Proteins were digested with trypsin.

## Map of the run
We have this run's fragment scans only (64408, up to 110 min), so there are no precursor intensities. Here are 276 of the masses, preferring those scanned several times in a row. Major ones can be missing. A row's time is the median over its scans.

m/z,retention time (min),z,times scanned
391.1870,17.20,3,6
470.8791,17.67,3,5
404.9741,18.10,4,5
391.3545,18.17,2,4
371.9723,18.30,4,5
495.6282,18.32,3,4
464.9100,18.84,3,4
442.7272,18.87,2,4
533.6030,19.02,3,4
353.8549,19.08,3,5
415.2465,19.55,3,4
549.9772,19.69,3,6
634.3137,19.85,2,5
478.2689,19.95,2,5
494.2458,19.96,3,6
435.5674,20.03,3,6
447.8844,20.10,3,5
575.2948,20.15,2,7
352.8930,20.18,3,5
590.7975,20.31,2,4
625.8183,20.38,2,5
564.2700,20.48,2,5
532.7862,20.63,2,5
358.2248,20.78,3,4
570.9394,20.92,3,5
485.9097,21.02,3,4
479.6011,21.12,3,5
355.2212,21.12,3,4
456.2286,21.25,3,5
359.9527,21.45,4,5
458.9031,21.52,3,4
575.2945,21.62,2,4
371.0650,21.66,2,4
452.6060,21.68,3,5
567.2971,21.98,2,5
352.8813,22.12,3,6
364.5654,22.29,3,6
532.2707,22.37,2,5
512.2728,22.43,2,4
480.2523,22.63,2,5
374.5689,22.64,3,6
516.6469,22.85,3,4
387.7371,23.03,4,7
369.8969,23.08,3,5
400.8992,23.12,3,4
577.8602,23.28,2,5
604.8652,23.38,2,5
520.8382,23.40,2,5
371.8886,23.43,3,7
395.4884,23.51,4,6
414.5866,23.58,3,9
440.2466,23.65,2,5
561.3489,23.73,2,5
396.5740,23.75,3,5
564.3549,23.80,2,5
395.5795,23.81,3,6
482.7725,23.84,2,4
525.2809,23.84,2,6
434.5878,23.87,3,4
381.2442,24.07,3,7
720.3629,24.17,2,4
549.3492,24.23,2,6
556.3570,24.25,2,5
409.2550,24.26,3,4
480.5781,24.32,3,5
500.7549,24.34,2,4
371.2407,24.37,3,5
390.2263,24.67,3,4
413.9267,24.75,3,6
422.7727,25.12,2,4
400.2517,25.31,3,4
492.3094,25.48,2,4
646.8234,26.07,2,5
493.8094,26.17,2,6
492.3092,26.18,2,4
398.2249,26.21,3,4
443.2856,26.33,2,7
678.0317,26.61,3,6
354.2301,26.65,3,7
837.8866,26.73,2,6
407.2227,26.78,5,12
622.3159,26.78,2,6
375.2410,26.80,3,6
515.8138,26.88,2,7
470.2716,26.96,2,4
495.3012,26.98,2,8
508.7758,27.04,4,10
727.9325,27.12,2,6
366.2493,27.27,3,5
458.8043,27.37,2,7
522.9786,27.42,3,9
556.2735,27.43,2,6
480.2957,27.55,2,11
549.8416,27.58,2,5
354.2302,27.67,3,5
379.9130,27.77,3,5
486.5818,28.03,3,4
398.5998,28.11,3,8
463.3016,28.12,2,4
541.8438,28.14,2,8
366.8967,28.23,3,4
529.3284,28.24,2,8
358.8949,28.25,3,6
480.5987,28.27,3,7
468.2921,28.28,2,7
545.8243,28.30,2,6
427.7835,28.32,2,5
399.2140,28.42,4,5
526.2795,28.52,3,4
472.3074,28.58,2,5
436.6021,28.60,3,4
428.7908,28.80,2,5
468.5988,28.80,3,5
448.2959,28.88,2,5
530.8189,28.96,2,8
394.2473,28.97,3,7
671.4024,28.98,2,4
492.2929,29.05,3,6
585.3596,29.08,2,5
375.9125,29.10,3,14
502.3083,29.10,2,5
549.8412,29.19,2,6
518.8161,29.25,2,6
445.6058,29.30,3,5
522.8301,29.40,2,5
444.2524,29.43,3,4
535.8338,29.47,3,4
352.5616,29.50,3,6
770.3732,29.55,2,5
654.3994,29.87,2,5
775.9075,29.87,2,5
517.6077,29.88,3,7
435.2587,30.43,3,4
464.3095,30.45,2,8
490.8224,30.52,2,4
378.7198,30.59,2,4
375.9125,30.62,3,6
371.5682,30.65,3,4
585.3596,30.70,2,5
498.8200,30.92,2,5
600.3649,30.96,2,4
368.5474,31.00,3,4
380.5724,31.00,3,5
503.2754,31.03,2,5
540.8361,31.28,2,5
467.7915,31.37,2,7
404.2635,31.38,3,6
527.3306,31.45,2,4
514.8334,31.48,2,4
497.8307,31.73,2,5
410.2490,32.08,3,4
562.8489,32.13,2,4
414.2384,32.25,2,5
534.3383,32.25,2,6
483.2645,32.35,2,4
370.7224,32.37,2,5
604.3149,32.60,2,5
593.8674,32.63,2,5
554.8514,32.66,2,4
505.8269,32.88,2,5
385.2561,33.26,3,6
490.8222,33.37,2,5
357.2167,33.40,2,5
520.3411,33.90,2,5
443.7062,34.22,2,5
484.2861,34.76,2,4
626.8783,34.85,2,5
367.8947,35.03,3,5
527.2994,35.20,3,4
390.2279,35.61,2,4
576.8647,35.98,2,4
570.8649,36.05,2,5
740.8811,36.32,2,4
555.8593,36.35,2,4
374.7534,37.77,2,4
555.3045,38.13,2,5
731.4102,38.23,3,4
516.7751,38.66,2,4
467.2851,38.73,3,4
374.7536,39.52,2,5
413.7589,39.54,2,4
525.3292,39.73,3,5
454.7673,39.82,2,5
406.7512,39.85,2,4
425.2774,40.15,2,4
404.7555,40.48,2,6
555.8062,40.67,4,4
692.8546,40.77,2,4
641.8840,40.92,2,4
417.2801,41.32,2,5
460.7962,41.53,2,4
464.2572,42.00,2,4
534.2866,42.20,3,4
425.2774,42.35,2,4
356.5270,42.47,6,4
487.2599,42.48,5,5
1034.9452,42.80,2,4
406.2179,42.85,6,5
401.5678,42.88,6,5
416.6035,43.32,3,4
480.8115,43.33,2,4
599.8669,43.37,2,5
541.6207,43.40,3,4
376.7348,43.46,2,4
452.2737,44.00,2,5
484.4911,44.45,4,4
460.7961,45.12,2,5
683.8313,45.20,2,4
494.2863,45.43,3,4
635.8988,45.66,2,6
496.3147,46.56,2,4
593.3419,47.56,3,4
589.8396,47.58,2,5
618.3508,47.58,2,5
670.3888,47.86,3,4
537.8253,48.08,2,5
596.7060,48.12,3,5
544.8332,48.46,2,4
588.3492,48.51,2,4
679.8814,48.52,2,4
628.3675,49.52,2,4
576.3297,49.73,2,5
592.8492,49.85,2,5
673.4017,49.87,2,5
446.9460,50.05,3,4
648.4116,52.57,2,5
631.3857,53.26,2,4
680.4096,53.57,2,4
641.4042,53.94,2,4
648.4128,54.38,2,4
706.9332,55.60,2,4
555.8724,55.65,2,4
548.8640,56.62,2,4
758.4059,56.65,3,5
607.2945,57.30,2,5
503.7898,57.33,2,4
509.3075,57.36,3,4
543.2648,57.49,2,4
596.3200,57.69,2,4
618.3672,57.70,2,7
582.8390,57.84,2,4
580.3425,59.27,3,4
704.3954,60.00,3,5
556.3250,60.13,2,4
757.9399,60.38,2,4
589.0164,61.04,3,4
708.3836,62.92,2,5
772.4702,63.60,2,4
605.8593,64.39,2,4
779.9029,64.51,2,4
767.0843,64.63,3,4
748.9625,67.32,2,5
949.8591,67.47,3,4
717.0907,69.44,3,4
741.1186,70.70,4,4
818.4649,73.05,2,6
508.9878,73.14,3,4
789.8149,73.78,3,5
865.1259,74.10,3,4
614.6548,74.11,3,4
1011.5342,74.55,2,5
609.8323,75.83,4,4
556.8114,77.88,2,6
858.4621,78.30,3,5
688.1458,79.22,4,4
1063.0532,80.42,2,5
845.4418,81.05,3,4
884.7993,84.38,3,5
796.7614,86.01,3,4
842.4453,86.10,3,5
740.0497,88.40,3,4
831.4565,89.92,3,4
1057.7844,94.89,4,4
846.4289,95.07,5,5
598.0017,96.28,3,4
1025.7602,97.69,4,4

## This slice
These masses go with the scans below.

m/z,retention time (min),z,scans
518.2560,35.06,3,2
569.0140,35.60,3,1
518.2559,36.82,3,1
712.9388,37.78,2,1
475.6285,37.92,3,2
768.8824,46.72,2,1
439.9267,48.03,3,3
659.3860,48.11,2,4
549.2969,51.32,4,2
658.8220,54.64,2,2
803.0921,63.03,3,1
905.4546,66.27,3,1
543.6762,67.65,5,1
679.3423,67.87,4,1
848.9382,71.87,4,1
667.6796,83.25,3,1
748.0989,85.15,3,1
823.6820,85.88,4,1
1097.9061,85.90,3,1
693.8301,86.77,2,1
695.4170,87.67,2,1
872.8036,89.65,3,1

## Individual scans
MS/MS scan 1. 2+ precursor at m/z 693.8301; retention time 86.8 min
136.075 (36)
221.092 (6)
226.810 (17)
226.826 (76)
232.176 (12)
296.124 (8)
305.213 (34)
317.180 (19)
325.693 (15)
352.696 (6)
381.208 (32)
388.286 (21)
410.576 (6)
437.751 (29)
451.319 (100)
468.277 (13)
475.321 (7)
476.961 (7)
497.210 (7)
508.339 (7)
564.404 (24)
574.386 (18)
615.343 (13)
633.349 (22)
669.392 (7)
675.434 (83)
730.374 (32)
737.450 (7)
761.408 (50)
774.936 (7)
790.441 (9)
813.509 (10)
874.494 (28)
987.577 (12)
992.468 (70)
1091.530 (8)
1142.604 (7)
Proposed sequence: [+304.2071]-YFDFDVYGG
Assignment confidence: very high
Runners-up: none
Peaks accounted for: 136.08 -> imm. Y; 296.12 -> y3; 305.21 -> whole tag; 468.28 -> b1; 615.34 -> b2; 730.37 -> b3; 992.47 -> b5; 1091.53 -> b6

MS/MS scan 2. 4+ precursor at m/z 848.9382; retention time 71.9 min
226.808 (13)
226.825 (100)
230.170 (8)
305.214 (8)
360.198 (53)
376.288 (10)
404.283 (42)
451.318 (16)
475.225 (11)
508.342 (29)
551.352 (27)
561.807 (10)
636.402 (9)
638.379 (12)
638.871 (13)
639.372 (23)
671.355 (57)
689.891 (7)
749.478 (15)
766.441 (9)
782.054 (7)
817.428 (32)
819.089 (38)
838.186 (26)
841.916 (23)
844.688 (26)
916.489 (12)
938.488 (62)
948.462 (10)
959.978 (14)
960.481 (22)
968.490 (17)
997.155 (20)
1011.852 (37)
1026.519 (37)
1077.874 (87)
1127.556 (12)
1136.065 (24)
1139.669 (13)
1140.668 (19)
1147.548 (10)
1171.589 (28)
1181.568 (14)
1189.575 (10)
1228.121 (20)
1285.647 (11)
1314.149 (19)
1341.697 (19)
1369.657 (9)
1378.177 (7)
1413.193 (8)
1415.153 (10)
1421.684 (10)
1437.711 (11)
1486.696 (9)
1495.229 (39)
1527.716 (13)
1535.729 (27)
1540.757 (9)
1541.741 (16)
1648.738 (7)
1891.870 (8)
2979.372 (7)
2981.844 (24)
Proposed sequence: [+304.2071]-VFSQGDIASFTPRPEDGK[+304.2071]TFEDNAR
Assignment confidence: very high
Runners-up: none
Peaks accounted for: 305.21 -> whole tag; 360.20 -> y3; 376.29 -> a1; 404.28 -> b1; 475.23 -> y4; 551.35 -> b2; 638.38 -> b3; 671.36 -> y9²⁺; 766.44 -> b4; 819.09 -> y19³⁺; 841.92 -> y12²⁺; 844.69 -> precursor-NH3⁴⁺; 938.49 -> b6; 959.98 -> y14-NH3²⁺; 960.48 -> b15-NH3²⁺; 968.49 -> y14²⁺; 997.16 -> y24³⁺; 1011.85 -> b22³⁺; 1026.52 -> b16²⁺; 1127.56 -> y17-NH3²⁺; 1136.07 -> y17²⁺; 1171.59 -> y18²⁺; 1228.12 -> y19²⁺; 1285.65 -> y20²⁺; 1314.15 -> y21²⁺; 1341.70 -> y9; 1369.66 -> y22-NH3²⁺; 1378.18 -> y22²⁺; 1413.19 -> y23-NH3²⁺; 1421.68 -> y23²⁺; 1486.70 -> y24-NH3²⁺; 1495.23 -> y24²⁺

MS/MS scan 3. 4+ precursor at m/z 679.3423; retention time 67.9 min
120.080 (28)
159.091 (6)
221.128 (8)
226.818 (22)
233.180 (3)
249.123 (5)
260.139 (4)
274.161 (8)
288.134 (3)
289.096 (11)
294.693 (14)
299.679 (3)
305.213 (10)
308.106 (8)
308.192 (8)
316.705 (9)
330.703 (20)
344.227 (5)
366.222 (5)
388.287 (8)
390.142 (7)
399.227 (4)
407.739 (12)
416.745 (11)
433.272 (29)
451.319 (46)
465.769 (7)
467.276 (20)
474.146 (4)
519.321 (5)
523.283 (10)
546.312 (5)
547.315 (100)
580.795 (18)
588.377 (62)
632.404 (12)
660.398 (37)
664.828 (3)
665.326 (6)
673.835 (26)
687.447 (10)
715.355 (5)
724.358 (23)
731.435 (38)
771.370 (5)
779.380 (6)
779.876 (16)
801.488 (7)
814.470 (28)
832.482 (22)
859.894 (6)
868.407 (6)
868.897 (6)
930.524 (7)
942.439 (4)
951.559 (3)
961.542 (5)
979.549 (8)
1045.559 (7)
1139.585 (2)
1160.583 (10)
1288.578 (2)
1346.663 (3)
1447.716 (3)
Proposed sequence: [+304.2071]-QNLATFC[+57.0215]QTWDDENVHK[+304.2071]
Assignment confidence: very high
Runners-up: none
Peaks accounted for: 120.08 -> imm. F; 159.09 -> imm. W; 221.13 -> int(TF-CO); 249.12 -> int(TF); 260.14 -> int(TW-CO); 288.13 -> int(TW); 289.10 -> int(C[+57.0215]Q); 294.69 -> y2²⁺; 305.21 -> whole tag; 308.11 -> int(FC[+57.0215]); 344.23 -> y3²⁺; 390.14 -> int(C[+57.0215]QT); 433.27 -> b1; 451.32 -> y1; 465.77 -> y5²⁺; 474.15 -> int(DDEN); 519.32 -> a2; 523.28 -> y6²⁺; 547.32 -> b2; 580.80 -> y7²⁺; 588.38 -> y2; 632.40 -> a3; 660.40 -> b3; 664.83 -> y8-H2O²⁺; 665.33 -> y8-NH3²⁺; 673.84 -> y8²⁺; 687.45 -> y3; 715.36 -> y9-H2O²⁺; 724.36 -> y9²⁺; 731.44 -> b4; 779.38 -> y10-H2O²⁺; 779.88 -> y10-NH3²⁺; 801.49 -> y4; 814.47 -> b5-H2O; 832.48 -> b5; 859.89 -> y11-NH3²⁺; 868.41 -> y11²⁺; 930.52 -> y5; 951.56 -> a6; 961.54 -> b6-H2O; 979.55 -> b6; 1045.56 -> y6; 1139.59 -> b7; 1160.58 -> y7; 1346.66 -> y8; 1447.72 -> y9

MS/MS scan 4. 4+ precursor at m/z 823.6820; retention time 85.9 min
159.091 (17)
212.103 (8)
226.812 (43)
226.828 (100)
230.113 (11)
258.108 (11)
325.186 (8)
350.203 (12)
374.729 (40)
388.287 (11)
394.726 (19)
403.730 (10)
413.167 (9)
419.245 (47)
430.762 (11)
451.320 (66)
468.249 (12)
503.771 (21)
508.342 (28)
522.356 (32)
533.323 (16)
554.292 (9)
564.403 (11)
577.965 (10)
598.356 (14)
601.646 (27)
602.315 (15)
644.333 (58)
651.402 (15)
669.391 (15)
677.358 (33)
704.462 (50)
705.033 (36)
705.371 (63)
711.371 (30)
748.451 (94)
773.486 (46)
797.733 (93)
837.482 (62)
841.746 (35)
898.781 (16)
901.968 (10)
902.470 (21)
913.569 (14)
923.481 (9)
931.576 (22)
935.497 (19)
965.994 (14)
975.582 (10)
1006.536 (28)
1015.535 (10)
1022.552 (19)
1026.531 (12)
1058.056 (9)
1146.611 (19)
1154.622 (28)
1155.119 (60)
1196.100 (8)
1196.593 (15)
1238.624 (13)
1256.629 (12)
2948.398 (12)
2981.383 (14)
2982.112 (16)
Proposed sequence: [+304.2071]-EVTTAEAYSWTQGSWTLTGGLPEAK[+304.2071]
Assignment confidence: high
Runners-up: none
Peaks accounted for: 159.09 -> imm. W; 325.19 -> int(GGLP); 374.73 -> y4²⁺; 451.32 -> y1; 522.36 -> y2; 533.32 -> b2; 651.40 -> y3; 748.45 -> y4; 935.50 -> b6; 975.58 -> y7; 1006.54 -> b7; 1238.62 -> b9-H2O; 1256.63 -> b9

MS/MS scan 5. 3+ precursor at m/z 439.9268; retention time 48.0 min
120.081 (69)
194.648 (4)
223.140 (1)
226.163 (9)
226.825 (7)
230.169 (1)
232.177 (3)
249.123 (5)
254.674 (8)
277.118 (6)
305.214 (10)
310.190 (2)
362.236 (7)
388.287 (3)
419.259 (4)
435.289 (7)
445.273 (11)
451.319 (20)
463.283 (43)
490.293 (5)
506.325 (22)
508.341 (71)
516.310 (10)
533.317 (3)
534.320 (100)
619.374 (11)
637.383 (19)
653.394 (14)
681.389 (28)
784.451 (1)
Proposed sequence: [+304.2071]-GTAFEGK[+304.2071]
Assignment confidence: very high
Runners-up: none
Peaks accounted for: 120.08 -> imm. F; 226.16 -> y1²⁺; 249.12 -> int(FE-CO); 254.67 -> y2²⁺; 277.12 -> int(FE); 305.21 -> whole tag; 310.19 -> y3-H2O²⁺; 362.24 -> b1; 435.29 -> a2; 445.27 -> b2-H2O; 451.32 -> y1; 463.28 -> b2; 506.33 -> a3; 508.34 -> y2; 516.31 -> b3-H2O; 534.32 -> b3; 619.37 -> y3-H2O; 637.38 -> y3; 653.39 -> a4; 681.39 -> b4; 784.45 -> y4

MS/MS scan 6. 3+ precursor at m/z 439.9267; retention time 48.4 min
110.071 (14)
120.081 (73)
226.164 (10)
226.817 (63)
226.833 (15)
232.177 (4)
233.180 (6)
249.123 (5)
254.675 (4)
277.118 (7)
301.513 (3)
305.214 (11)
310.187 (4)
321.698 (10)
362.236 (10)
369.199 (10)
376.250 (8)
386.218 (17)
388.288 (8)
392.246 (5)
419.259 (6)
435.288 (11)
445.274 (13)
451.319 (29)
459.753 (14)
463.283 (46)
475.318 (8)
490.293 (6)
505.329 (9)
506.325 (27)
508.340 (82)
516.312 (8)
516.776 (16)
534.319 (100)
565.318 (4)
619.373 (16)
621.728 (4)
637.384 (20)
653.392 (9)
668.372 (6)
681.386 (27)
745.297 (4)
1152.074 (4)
Same precursor as scan 5 and at about the same time. The peaks in common include scan 5's b2, b3, b4, y1, y1²⁺, y2, y2²⁺ and y3.
Proposed sequence: [+304.2071]-GTAFEGK[+304.2071]
Assignment confidence: very high
Runners-up: none
Peaks accounted for: 120.08 -> imm. F; 226.16 -> y1²⁺; 249.12 -> int(FE-CO); 254.68 -> y2²⁺; 277.12 -> int(FE); 305.21 -> whole tag; 310.19 -> y3-H2O²⁺; 362.24 -> b1; 435.29 -> a2; 445.27 -> b2-H2O; 451.32 -> y1; 463.28 -> b2; 506.33 -> a3; 508.34 -> y2; 516.31 -> b3-H2O; 534.32 -> b3; 619.37 -> y3-H2O; 637.38 -> y3; 653.39 -> a4; 681.39 -> b4

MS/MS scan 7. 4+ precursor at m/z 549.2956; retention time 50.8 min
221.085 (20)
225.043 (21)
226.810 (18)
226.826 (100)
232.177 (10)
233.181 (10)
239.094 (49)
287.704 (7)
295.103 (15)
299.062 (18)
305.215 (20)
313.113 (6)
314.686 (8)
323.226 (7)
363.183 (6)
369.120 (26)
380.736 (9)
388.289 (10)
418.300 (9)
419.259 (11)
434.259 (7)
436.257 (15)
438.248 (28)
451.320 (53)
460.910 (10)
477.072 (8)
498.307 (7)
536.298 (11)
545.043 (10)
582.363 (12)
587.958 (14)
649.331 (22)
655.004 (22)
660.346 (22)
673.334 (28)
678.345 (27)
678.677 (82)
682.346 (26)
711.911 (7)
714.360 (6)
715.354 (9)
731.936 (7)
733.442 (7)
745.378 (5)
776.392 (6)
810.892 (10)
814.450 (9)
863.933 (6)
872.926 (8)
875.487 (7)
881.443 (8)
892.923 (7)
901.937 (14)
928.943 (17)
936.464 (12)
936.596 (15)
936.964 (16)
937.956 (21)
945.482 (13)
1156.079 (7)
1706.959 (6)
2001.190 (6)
Proposed sequence: [+304.2071]-IRGEN[+0.9840]GRYEMTMK[+304.2071]
Assignment confidence: very high
Runners-up: none
Peaks accounted for: 287.70 -> b2²⁺; 305.22 -> whole tag; 380.74 -> b4²⁺; 418.30 -> b1; 438.25 -> b5²⁺; 451.32 -> y1; 460.91 -> b9³⁺; 536.30 -> b7-NH3²⁺; 545.04 -> precursor-NH3⁴⁺; 582.36 -> y2; 660.35 -> y8²⁺; 682.35 -> b9-NH3²⁺; 810.89 -> y11²⁺; 814.45 -> y4; 875.49 -> b5

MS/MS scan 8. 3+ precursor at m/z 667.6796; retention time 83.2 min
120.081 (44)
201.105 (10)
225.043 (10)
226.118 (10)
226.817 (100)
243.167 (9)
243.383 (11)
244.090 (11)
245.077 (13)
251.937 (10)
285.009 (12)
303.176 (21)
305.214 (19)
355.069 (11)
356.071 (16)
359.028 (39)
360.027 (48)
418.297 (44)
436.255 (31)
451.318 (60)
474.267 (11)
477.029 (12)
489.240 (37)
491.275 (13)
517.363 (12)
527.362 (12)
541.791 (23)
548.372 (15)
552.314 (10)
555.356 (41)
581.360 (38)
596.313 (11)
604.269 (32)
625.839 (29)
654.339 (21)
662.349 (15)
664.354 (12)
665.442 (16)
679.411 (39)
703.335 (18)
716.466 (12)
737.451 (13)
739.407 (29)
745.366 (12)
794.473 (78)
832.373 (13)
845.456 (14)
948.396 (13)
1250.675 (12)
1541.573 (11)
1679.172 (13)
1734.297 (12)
Proposed sequence: [+304.2071]-LYVGGIFDEVN[+0.9840]GEQR
Assignment confidence: very high
Runners-up: none
Peaks accounted for: 120.08 -> imm. F; 303.18 -> y2; 305.21 -> whole tag; 418.30 -> b1; 489.24 -> y4; 581.36 -> b2; 604.27 -> y5; 703.34 -> y6; 737.45 -> b4; 794.47 -> b5; 832.37 -> y7

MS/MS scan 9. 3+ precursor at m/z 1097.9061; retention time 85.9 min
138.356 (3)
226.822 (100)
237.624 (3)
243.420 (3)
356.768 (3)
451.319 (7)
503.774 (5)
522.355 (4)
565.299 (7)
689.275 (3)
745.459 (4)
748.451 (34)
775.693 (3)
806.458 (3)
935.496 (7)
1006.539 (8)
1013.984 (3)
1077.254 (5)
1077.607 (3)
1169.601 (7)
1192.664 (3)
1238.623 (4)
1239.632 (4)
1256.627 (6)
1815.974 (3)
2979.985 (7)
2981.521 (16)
The same neutral mass as scan 4, in a different charge state and at about the same time. The peaks in common include scan 4's b6, b7, b9, y1, y2 and y4.
Proposed sequence: [+304.2071]-EVTTAEAYSWTQGSWTLTGGLPEAK[+304.2071]
Assignment confidence: high
Runners-up: none
Peaks accounted for: 451.32 -> y1; 522.36 -> y2; 748.45 -> y4; 806.46 -> b5; 935.50 -> b6; 1006.54 -> b7; 1169.60 -> b8; 1238.62 -> b9-H2O; 1239.63 -> b9-H2O isotope; 1256.63 -> b9

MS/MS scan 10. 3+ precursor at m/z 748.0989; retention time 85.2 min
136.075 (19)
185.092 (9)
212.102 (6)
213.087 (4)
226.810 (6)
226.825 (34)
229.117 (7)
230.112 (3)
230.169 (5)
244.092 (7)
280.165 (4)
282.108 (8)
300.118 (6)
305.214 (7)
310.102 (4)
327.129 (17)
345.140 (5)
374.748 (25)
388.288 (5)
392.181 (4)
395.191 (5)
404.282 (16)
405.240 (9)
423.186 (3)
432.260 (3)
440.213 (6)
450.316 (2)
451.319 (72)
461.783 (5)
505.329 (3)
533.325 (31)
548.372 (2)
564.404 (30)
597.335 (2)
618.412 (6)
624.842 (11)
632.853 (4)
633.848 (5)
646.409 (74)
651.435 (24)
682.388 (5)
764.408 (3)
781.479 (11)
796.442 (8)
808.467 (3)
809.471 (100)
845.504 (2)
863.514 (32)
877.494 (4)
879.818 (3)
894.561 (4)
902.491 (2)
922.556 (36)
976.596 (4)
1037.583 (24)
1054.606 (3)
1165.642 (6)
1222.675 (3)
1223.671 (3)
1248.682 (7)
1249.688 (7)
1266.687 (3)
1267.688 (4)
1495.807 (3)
Proposed sequence: [+304.2071]-VELYIDQTIDPSIK[+304.2071]
Assignment confidence: very high
Runners-up: none
Peaks accounted for: 136.08 -> imm. Y; 185.09 -> int(PS); 212.10 -> int(QT-H2O); 213.09 -> int(DP); 229.12 -> int(ID); 230.11 -> int(QT); 244.09 -> int(DQ); 282.11 -> int(DPS-H2O); 300.12 -> int(DPS); 305.21 -> whole tag; 327.13 -> int(DQT-H2O); 345.14 -> int(DQT); 374.75 -> y4²⁺; 392.18 -> int(YID); 404.28 -> b1; 432.26 -> y5²⁺; 451.32 -> y1; 505.33 -> a2; 533.33 -> b2; 564.40 -> y2; 618.41 -> a3; 646.41 -> b3; 651.44 -> y3; 781.48 -> a4; 809.47 -> b4; 845.50 -> y5-H2O; 863.51 -> y5; 894.56 -> a5; 922.56 -> b5; 976.60 -> y6; 1037.58 -> b6; 1165.64 -> b7; 1248.68 -> b8-H2O; 1249.69 -> b8-H2O isotope; 1266.69 -> b8; 1267.69 -> b8 isotope

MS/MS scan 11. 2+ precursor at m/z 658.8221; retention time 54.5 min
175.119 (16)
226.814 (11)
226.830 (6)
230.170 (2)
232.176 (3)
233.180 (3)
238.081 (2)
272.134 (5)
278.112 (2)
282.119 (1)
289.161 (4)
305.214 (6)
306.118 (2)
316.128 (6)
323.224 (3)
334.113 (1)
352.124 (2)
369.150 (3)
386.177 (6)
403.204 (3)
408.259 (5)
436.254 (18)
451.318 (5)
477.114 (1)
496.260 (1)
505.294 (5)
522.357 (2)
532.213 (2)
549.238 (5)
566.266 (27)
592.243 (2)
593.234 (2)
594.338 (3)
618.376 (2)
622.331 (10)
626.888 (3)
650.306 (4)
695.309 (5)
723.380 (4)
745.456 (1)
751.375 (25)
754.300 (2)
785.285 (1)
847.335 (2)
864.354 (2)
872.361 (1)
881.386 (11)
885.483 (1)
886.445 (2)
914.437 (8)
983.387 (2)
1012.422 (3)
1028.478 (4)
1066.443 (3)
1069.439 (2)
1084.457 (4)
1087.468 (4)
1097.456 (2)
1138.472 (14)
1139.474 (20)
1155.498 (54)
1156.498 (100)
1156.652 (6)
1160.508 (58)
Proposed sequence: [+304.2071]-MWEYNNR
Assignment confidence: very high
Runners-up: none
Peaks accounted for: 175.12 -> y1; 272.13 -> y2-NH3; 289.16 -> y2; 305.21 -> whole tag; 386.18 -> y3-NH3; 403.20 -> y3; 408.26 -> a1; 436.25 -> b1; 549.24 -> y4-NH3; 566.27 -> y4; 593.23 -> int(WEYN); 594.34 -> a2; 622.33 -> b2; 650.31 -> precursor-NH3²⁺; 695.31 -> y5; 723.38 -> a3; 751.38 -> b3; 864.35 -> y6-NH3; 881.39 -> y6; 886.45 -> a4; 914.44 -> b4; 1028.48 -> b5

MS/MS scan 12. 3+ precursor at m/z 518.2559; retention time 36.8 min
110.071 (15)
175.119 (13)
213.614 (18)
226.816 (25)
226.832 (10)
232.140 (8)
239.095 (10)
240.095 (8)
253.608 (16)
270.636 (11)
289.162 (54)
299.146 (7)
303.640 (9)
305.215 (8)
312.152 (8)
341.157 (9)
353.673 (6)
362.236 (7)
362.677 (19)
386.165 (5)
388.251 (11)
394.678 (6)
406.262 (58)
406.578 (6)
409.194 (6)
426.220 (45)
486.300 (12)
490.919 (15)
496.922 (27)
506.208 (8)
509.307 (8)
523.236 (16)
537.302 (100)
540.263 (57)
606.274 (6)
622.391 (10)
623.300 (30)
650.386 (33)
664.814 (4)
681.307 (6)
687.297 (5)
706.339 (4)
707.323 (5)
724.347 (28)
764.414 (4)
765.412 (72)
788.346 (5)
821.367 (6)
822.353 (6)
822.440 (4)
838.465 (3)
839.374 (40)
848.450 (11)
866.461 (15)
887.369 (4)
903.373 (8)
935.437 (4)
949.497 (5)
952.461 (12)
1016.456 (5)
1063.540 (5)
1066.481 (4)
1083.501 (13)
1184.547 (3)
Proposed sequence: [+304.2071]-TMLDTM[+15.9949]NHGGR
Assignment confidence: very high
Runners-up: none
Peaks accounted for: 110.07 -> imm. H; 175.12 -> y1; 213.61 -> y4²⁺; 232.14 -> y2; 270.64 -> y5²⁺; 289.16 -> y3; 305.22 -> whole tag; 362.68 -> y7-CH4SO²⁺; 386.17 -> y7-NH3²⁺; 394.68 -> y7²⁺; 406.26 -> b1; 409.19 -> y4-NH3; 426.22 -> y4; 496.92 -> precursor-CH4SO³⁺; 509.31 -> a2; 523.24 -> y5-NH3; 537.30 -> b2; 540.26 -> y5; 622.39 -> a3; 623.30 -> y6-CH4SO; 650.39 -> b3; 681.31 -> b10-NH3²⁺; 687.30 -> y6; 724.35 -> y7-CH4SO; 765.41 -> b4; 788.35 -> y7; 838.47 -> a5; 839.37 -> y8-CH4SO; 848.45 -> b5-H2O; 866.46 -> b5; 903.37 -> y8; 949.50 -> b6-CH4SO; 952.46 -> y9-CH4SO; 1016.46 -> y9; 1063.54 -> b7-CH4SO; 1083.50 -> y10-CH4SO

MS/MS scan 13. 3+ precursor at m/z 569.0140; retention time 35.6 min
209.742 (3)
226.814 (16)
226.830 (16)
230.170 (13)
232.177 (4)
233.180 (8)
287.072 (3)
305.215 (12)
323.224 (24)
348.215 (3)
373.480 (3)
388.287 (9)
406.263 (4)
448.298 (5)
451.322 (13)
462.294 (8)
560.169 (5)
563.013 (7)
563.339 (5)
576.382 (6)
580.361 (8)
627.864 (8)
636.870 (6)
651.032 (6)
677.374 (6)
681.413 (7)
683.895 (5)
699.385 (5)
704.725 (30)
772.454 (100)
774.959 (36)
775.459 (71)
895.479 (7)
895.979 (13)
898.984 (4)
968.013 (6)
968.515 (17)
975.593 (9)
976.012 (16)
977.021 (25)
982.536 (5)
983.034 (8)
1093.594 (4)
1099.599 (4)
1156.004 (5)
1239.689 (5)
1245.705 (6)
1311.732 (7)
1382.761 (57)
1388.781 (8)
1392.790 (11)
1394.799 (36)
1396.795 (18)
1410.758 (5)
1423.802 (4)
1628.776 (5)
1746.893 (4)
Proposed sequence: [+304.2071]-K[+304.2071]GETTEK[+304.2071]
Assignment confidence: moderate
Runners-up: none
Peaks accounted for: 305.22 -> whole tag; 451.32 -> y1; 462.29 -> b3²⁺; 563.01 -> precursor-H2O³⁺; 563.34 -> b5²⁺; 580.36 -> y2; 627.86 -> b6²⁺; 681.41 -> y3; 968.52 -> y6

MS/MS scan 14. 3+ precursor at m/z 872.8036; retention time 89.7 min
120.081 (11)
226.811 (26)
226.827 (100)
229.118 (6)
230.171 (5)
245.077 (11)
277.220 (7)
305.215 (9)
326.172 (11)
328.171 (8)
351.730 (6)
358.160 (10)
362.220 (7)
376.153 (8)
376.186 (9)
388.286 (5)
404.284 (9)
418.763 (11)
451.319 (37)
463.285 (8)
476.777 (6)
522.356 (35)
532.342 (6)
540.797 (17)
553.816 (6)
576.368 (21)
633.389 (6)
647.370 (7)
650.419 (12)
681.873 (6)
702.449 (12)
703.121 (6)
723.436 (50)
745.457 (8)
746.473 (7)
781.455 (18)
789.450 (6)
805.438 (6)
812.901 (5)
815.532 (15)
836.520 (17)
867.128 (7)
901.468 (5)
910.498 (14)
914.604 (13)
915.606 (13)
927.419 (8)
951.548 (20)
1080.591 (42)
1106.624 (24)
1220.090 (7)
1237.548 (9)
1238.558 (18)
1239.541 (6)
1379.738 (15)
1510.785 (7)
Proposed sequence: [+304.2071]-GTLFLDEIGEMPVEMQAK[+304.2071]
Assignment confidence: very high
Runners-up: none
Peaks accounted for: 120.08 -> imm. F; 229.12 -> int(LD); 245.08 -> int(DE); 305.22 -> whole tag; 326.17 -> int(PVE); 328.17 -> int(MPV); 358.16 -> int(LDE); 376.19 -> int(FLD); 451.32 -> y1; 463.29 -> b2; 522.36 -> y2; 553.82 -> y7²⁺; 576.37 -> b3; 633.39 -> y3-NH3; 650.42 -> y3; 723.44 -> b4; 781.46 -> y4; 836.52 -> b5; 867.13 -> precursor-NH3³⁺; 910.50 -> y5; 951.55 -> b6; 1080.59 -> b7; 1106.62 -> y7; 1379.74 -> b10; 1510.79 -> b11

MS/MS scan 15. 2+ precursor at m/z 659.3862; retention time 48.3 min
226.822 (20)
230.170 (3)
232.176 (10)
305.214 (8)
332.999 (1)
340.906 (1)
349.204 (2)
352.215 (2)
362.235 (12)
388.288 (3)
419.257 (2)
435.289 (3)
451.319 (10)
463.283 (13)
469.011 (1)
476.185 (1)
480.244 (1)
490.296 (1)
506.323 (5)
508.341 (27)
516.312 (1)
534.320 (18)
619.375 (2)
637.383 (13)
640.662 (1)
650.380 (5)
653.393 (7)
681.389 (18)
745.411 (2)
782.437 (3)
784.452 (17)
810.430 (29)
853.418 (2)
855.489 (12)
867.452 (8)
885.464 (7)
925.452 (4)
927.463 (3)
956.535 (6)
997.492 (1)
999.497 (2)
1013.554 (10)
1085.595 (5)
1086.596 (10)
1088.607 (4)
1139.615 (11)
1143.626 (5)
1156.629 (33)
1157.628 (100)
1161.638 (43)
Same neutral mass as scan 6, at another charge and at about the same time. Recurring here: scan 6's b1, b2, b3, b4, y1, y2 and y3.
Proposed sequence: [+304.2071]-GTAFEGK[+304.2071]
Assignment confidence: very high
Runners-up: none
Peaks accounted for: 305.21 -> whole tag; 362.24 -> b1; 435.29 -> a2; 451.32 -> y1; 463.28 -> b2; 506.32 -> a3; 508.34 -> y2; 516.31 -> b3-H2O; 534.32 -> b3; 619.38 -> y3-H2O; 637.38 -> y3; 650.38 -> precursor-H2O²⁺; 653.39 -> a4; 681.39 -> b4; 782.44 -> a5; 784.45 -> y4; 810.43 -> b5; 855.49 -> y5; 867.45 -> b6; 956.54 -> y6

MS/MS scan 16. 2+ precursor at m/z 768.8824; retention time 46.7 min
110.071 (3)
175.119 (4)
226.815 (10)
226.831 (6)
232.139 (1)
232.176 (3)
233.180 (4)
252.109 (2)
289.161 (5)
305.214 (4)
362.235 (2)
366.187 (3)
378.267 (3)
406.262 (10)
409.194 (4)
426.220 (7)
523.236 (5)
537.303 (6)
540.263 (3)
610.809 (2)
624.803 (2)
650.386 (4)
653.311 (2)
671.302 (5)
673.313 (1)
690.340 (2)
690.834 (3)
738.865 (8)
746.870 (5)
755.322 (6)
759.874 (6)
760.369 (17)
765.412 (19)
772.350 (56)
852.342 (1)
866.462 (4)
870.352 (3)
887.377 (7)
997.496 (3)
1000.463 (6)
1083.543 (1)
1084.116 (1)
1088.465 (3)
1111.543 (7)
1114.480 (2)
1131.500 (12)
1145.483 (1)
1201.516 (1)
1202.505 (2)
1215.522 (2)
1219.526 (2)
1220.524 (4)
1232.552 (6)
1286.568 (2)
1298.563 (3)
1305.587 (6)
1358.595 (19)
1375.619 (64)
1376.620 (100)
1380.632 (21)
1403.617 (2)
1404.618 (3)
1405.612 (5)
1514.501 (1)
Against scan 12, the neutral mass is about 16.00 Da lighter. Recurring here: that scan's b3, b4, b5, y1, y2, y3, y4 and y5. Moved by the same mass: scan 12's y6 to 671.30, y7 to 772.35, y8 to 887.38, y9 to 1000.46.
Proposed sequence: [+304.2071]-TMLDTMNHGGR
Assignment confidence: very high
Runners-up: none
Peaks accounted for: 110.07 -> imm. H; 175.12 -> y1; 232.14 -> y2; 252.11 -> int(NH); 289.16 -> y3; 305.21 -> whole tag; 378.27 -> a1; 406.26 -> b1; 409.19 -> y4-NH3; 426.22 -> y4; 523.24 -> y5-NH3; 537.30 -> b2; 540.26 -> y5; 624.80 -> b8²⁺; 650.39 -> b3; 653.31 -> b9²⁺; 671.30 -> y6; 673.31 -> b10-NH3²⁺; 755.32 -> y7-NH3; 759.87 -> precursor-H2O²⁺; 760.37 -> precursor-NH3²⁺; 765.41 -> b4; 772.35 -> y7; 866.46 -> b5; 870.35 -> y8-NH3; 887.38 -> y8; 997.50 -> b6; 1000.46 -> y9; 1083.54 -> a7; 1111.54 -> b7; 1114.48 -> y10-NH3; 1131.50 -> y10

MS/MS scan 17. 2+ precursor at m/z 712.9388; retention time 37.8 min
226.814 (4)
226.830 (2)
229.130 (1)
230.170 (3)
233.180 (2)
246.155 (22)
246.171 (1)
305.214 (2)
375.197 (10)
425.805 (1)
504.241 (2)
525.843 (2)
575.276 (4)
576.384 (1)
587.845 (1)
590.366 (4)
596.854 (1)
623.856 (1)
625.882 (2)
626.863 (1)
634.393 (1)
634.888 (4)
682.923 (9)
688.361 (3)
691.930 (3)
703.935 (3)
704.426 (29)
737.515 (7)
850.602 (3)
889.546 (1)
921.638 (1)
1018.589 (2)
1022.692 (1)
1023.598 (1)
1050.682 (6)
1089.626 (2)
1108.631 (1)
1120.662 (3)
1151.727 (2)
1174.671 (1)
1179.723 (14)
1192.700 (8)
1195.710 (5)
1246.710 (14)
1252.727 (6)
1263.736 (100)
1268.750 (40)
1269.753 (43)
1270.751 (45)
Proposed sequence: [+304.2071]-K[+304.2071]IAEEAR
Assignment confidence: very high
Runners-up: none
Peaks accounted for: 229.13 -> y2-NH3; 246.16 -> y2; 305.21 -> whole tag; 375.20 -> y3; 504.24 -> y4; 525.84 -> b4²⁺; 575.28 -> y5; 590.37 -> b5²⁺; 625.88 -> b6²⁺; 688.36 -> y6; 703.94 -> precursor-H2O²⁺; 704.43 -> precursor-NH3²⁺; 737.52 -> b1; 850.60 -> b2; 921.64 -> b3; 1050.68 -> b4; 1151.73 -> a5; 1179.72 -> b5

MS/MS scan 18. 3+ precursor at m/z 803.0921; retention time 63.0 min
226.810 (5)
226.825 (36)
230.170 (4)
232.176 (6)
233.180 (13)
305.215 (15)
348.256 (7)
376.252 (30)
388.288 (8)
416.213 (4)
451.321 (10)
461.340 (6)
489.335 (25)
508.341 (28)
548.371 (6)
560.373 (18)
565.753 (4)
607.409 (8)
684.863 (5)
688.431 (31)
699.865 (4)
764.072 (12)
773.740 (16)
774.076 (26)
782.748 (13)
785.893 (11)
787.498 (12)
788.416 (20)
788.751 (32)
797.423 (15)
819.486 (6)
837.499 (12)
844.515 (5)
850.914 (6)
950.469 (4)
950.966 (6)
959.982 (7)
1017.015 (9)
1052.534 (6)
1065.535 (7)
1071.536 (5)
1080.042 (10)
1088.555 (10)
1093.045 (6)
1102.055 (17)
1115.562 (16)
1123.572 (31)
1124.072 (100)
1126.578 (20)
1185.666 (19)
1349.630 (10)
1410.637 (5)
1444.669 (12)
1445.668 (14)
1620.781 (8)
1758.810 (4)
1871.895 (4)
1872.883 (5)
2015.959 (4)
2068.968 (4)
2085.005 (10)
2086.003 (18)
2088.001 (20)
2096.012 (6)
Proposed sequence: no confident match

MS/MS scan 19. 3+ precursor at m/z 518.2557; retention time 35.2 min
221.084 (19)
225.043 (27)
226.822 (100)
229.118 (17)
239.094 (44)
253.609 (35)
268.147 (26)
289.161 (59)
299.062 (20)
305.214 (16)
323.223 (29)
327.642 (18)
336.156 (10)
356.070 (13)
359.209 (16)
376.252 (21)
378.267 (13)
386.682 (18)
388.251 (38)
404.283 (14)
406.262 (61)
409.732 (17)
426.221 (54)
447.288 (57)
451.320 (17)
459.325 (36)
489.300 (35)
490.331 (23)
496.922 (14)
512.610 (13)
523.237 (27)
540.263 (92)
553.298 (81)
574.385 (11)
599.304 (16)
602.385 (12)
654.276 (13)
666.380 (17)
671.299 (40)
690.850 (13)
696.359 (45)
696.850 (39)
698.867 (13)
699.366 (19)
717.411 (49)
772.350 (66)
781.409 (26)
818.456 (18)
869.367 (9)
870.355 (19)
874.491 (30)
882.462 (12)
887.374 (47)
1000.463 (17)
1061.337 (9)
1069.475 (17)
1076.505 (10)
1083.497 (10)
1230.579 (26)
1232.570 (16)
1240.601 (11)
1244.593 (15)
Same precursor as scan 12, but 2 min earlier. A modification may sit on another residue here, which would move the fragments between the two sites. Recurring here: scan 12's b1, y3, y4 and y5.
Proposed sequence: [+304.2071]-TM[+15.9949]LDTMNHGGR
Assignment confidence: very high
Runners-up: none
Peaks accounted for: 229.12 -> int(LD); 289.16 -> y3; 305.21 -> whole tag; 327.64 -> y6-NH3²⁺; 336.16 -> y6²⁺; 378.27 -> a1; 386.68 -> y7²⁺; 406.26 -> b1; 426.22 -> y4; 489.30 -> b2-CH4SO; 496.92 -> precursor-CH4SO³⁺; 523.24 -> y5-NH3; 540.26 -> y5; 553.30 -> b2; 602.39 -> b3-CH4SO; 654.28 -> y6-NH3; 666.38 -> b3; 671.30 -> y6; 717.41 -> b4-CH4SO; 772.35 -> y7; 781.41 -> b4; 818.46 -> b5-CH4SO; 869.37 -> y8-H2O; 870.36 -> y8-NH3; 882.46 -> b5; 887.37 -> y8; 1000.46 -> y9; 1083.50 -> y10-CH4SO

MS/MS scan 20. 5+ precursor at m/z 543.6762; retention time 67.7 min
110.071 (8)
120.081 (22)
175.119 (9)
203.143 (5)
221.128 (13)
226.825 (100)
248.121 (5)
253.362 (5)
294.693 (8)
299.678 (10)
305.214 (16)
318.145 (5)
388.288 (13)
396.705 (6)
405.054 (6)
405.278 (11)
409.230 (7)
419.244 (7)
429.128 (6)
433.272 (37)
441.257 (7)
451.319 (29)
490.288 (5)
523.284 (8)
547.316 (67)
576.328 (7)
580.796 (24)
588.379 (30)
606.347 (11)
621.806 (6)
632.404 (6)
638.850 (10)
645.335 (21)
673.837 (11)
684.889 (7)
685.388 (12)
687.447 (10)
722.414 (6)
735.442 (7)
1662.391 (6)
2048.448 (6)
The same neutral mass as scan 3, at another charge and at about the same time. The peaks in common include scan 3's b2, y1, y2, y2²⁺, y3, y6²⁺, y7²⁺ and y8²⁺.
Proposed sequence: [+304.2071]-QNLATFC[+57.0215]QTWDDENVHK[+304.2071]
Assignment confidence: very high
Runners-up: none
Peaks accounted for: 110.07 -> imm. H; 120.08 -> imm. F; 294.69 -> y2²⁺; 305.21 -> whole tag; 405.28 -> a1; 433.27 -> b1; 451.32 -> y1; 523.28 -> y6²⁺; 547.32 -> b2; 580.80 -> y7²⁺; 588.38 -> y2; 632.40 -> a3; 673.84 -> y8²⁺; 687.45 -> y3

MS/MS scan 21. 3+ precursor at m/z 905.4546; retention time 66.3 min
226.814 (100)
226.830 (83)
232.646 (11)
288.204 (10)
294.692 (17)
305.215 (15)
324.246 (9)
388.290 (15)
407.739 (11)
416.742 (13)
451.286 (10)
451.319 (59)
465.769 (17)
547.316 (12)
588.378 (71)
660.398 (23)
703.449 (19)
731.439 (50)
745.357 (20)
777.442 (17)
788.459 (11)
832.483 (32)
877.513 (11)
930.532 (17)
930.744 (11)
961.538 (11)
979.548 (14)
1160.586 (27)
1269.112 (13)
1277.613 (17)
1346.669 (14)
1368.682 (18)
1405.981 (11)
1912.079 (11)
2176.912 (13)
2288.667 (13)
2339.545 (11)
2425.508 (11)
The same neutral mass as scan 3, in a different charge state, but 2 min earlier. The peaks in common include that scan's b6, y1, y2, y2²⁺, y5, y5²⁺, y7 and y8.
Proposed sequence: [+304.2071]-QNLATFC[+57.0215]QTWDDENVHK[+304.2071]
Assignment confidence: very high
Runners-up: none
Peaks accounted for: 294.69 -> y2²⁺; 305.22 -> whole tag; 451.32 -> y1; 465.77 -> y5²⁺; 547.32 -> b2; 588.38 -> y2; 660.40 -> b3; 731.44 -> b4; 832.48 -> b5; 930.53 -> y5; 961.54 -> b6-H2O; 979.55 -> b6; 1160.59 -> y7; 1346.67 -> y8; 1368.68 -> b9

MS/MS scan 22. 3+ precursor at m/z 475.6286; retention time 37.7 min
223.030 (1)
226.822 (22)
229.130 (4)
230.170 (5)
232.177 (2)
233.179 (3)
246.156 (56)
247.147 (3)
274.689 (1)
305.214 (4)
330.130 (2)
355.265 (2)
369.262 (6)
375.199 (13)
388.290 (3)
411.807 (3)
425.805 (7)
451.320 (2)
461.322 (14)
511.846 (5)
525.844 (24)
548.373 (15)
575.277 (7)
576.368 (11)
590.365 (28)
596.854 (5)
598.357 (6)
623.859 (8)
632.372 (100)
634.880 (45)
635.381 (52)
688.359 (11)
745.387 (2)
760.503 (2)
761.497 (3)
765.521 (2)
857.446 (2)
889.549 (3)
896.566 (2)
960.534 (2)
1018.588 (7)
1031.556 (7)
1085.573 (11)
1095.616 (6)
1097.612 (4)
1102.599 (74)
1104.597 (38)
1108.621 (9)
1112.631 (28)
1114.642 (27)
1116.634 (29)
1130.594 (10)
Same neutral mass as scan 17, in a different charge state and at about the same time. The peaks in common include that scan's b4²⁺, b5²⁺, y2, y3, y5 and y6.
Proposed sequence: [+304.2071]-K[+304.2071]IAEEAR
Assignment confidence: very high
Runners-up: none
Peaks accounted for: 229.13 -> y2-NH3; 246.16 -> y2; 305.21 -> whole tag; 330.13 -> int(AEE); 369.26 -> b1²⁺; 375.20 -> y3; 425.81 -> b2²⁺; 461.32 -> b3²⁺; 525.84 -> b4²⁺; 575.28 -> y5; 590.37 -> b5²⁺; 688.36 -> y6

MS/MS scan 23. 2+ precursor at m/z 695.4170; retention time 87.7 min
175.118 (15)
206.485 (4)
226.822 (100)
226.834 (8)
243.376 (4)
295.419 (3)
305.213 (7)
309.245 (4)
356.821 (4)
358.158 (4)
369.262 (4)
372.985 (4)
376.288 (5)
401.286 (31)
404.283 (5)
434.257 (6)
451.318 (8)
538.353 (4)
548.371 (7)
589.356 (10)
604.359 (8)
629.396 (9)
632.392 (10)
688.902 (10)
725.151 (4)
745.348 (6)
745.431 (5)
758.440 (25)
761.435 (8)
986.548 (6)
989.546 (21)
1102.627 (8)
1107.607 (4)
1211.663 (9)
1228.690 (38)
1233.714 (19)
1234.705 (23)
Proposed sequence: [+304.2071]-VLDQ[+0.9840]LDLLR
Assignment confidence: very high
Runners-up: none
Peaks accounted for: 175.12 -> y1; 305.21 -> whole tag; 358.16 -> int(LDQ[+0.9840]); 376.29 -> a1; 401.29 -> y3; 404.28 -> b1; 629.40 -> y5; 632.39 -> b3; 758.44 -> y6; 761.44 -> b4; 986.55 -> y8; 989.55 -> b6; 1102.63 -> b7

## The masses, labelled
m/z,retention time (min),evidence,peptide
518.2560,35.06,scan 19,[+304.2071]-TM[+15.9949]LDTMNHGGR
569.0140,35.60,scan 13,[+304.2071]-K[+304.2071]GETTEK[+304.2071] (uncertain)
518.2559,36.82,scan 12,[+304.2071]-TMLDTM[+15.9949]NHGGR
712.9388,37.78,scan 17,[+304.2071]-K[+304.2071]IAEEAR
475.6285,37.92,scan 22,[+304.2071]-K[+304.2071]IAEEAR
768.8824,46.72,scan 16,[+304.2071]-TMLDTMNHGGR
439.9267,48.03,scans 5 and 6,[+304.2071]-GTAFEGK[+304.2071]
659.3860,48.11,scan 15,[+304.2071]-GTAFEGK[+304.2071]
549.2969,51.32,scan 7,[+304.2071]-IRGEN[+0.9840]GRYEMTMK[+304.2071]
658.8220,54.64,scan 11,[+304.2071]-MWEYNNR
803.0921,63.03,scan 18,unassigned
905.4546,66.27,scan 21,[+304.2071]-QNLATFC[+57.0215]QTWDDENVHK[+304.2071]
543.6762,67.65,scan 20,[+304.2071]-QNLATFC[+57.0215]QTWDDENVHK[+304.2071]
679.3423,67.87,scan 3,[+304.2071]-QNLATFC[+57.0215]QTWDDENVHK[+304.2071]
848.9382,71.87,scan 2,[+304.2071]-VFSQGDIASFTPRPEDGK[+304.2071]TFEDNAR
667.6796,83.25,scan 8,[+304.2071]-LYVGGIFDEVN[+0.9840]GEQR
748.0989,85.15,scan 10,[+304.2071]-VELYIDQTIDPSIK[+304.2071]
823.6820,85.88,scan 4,[+304.2071]-EVTTAEAYSWTQGSWTLTGGLPEAK[+304.2071]
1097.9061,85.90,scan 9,[+304.2071]-EVTTAEAYSWTQGSWTLTGGLPEAK[+304.2071]
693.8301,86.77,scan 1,[+304.2071]-YFDFDVYGG
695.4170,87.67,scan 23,[+304.2071]-VLDQ[+0.9840]LDLLR
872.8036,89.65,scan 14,[+304.2071]-GTLFLDEIGEMPVEMQAK[+304.2071]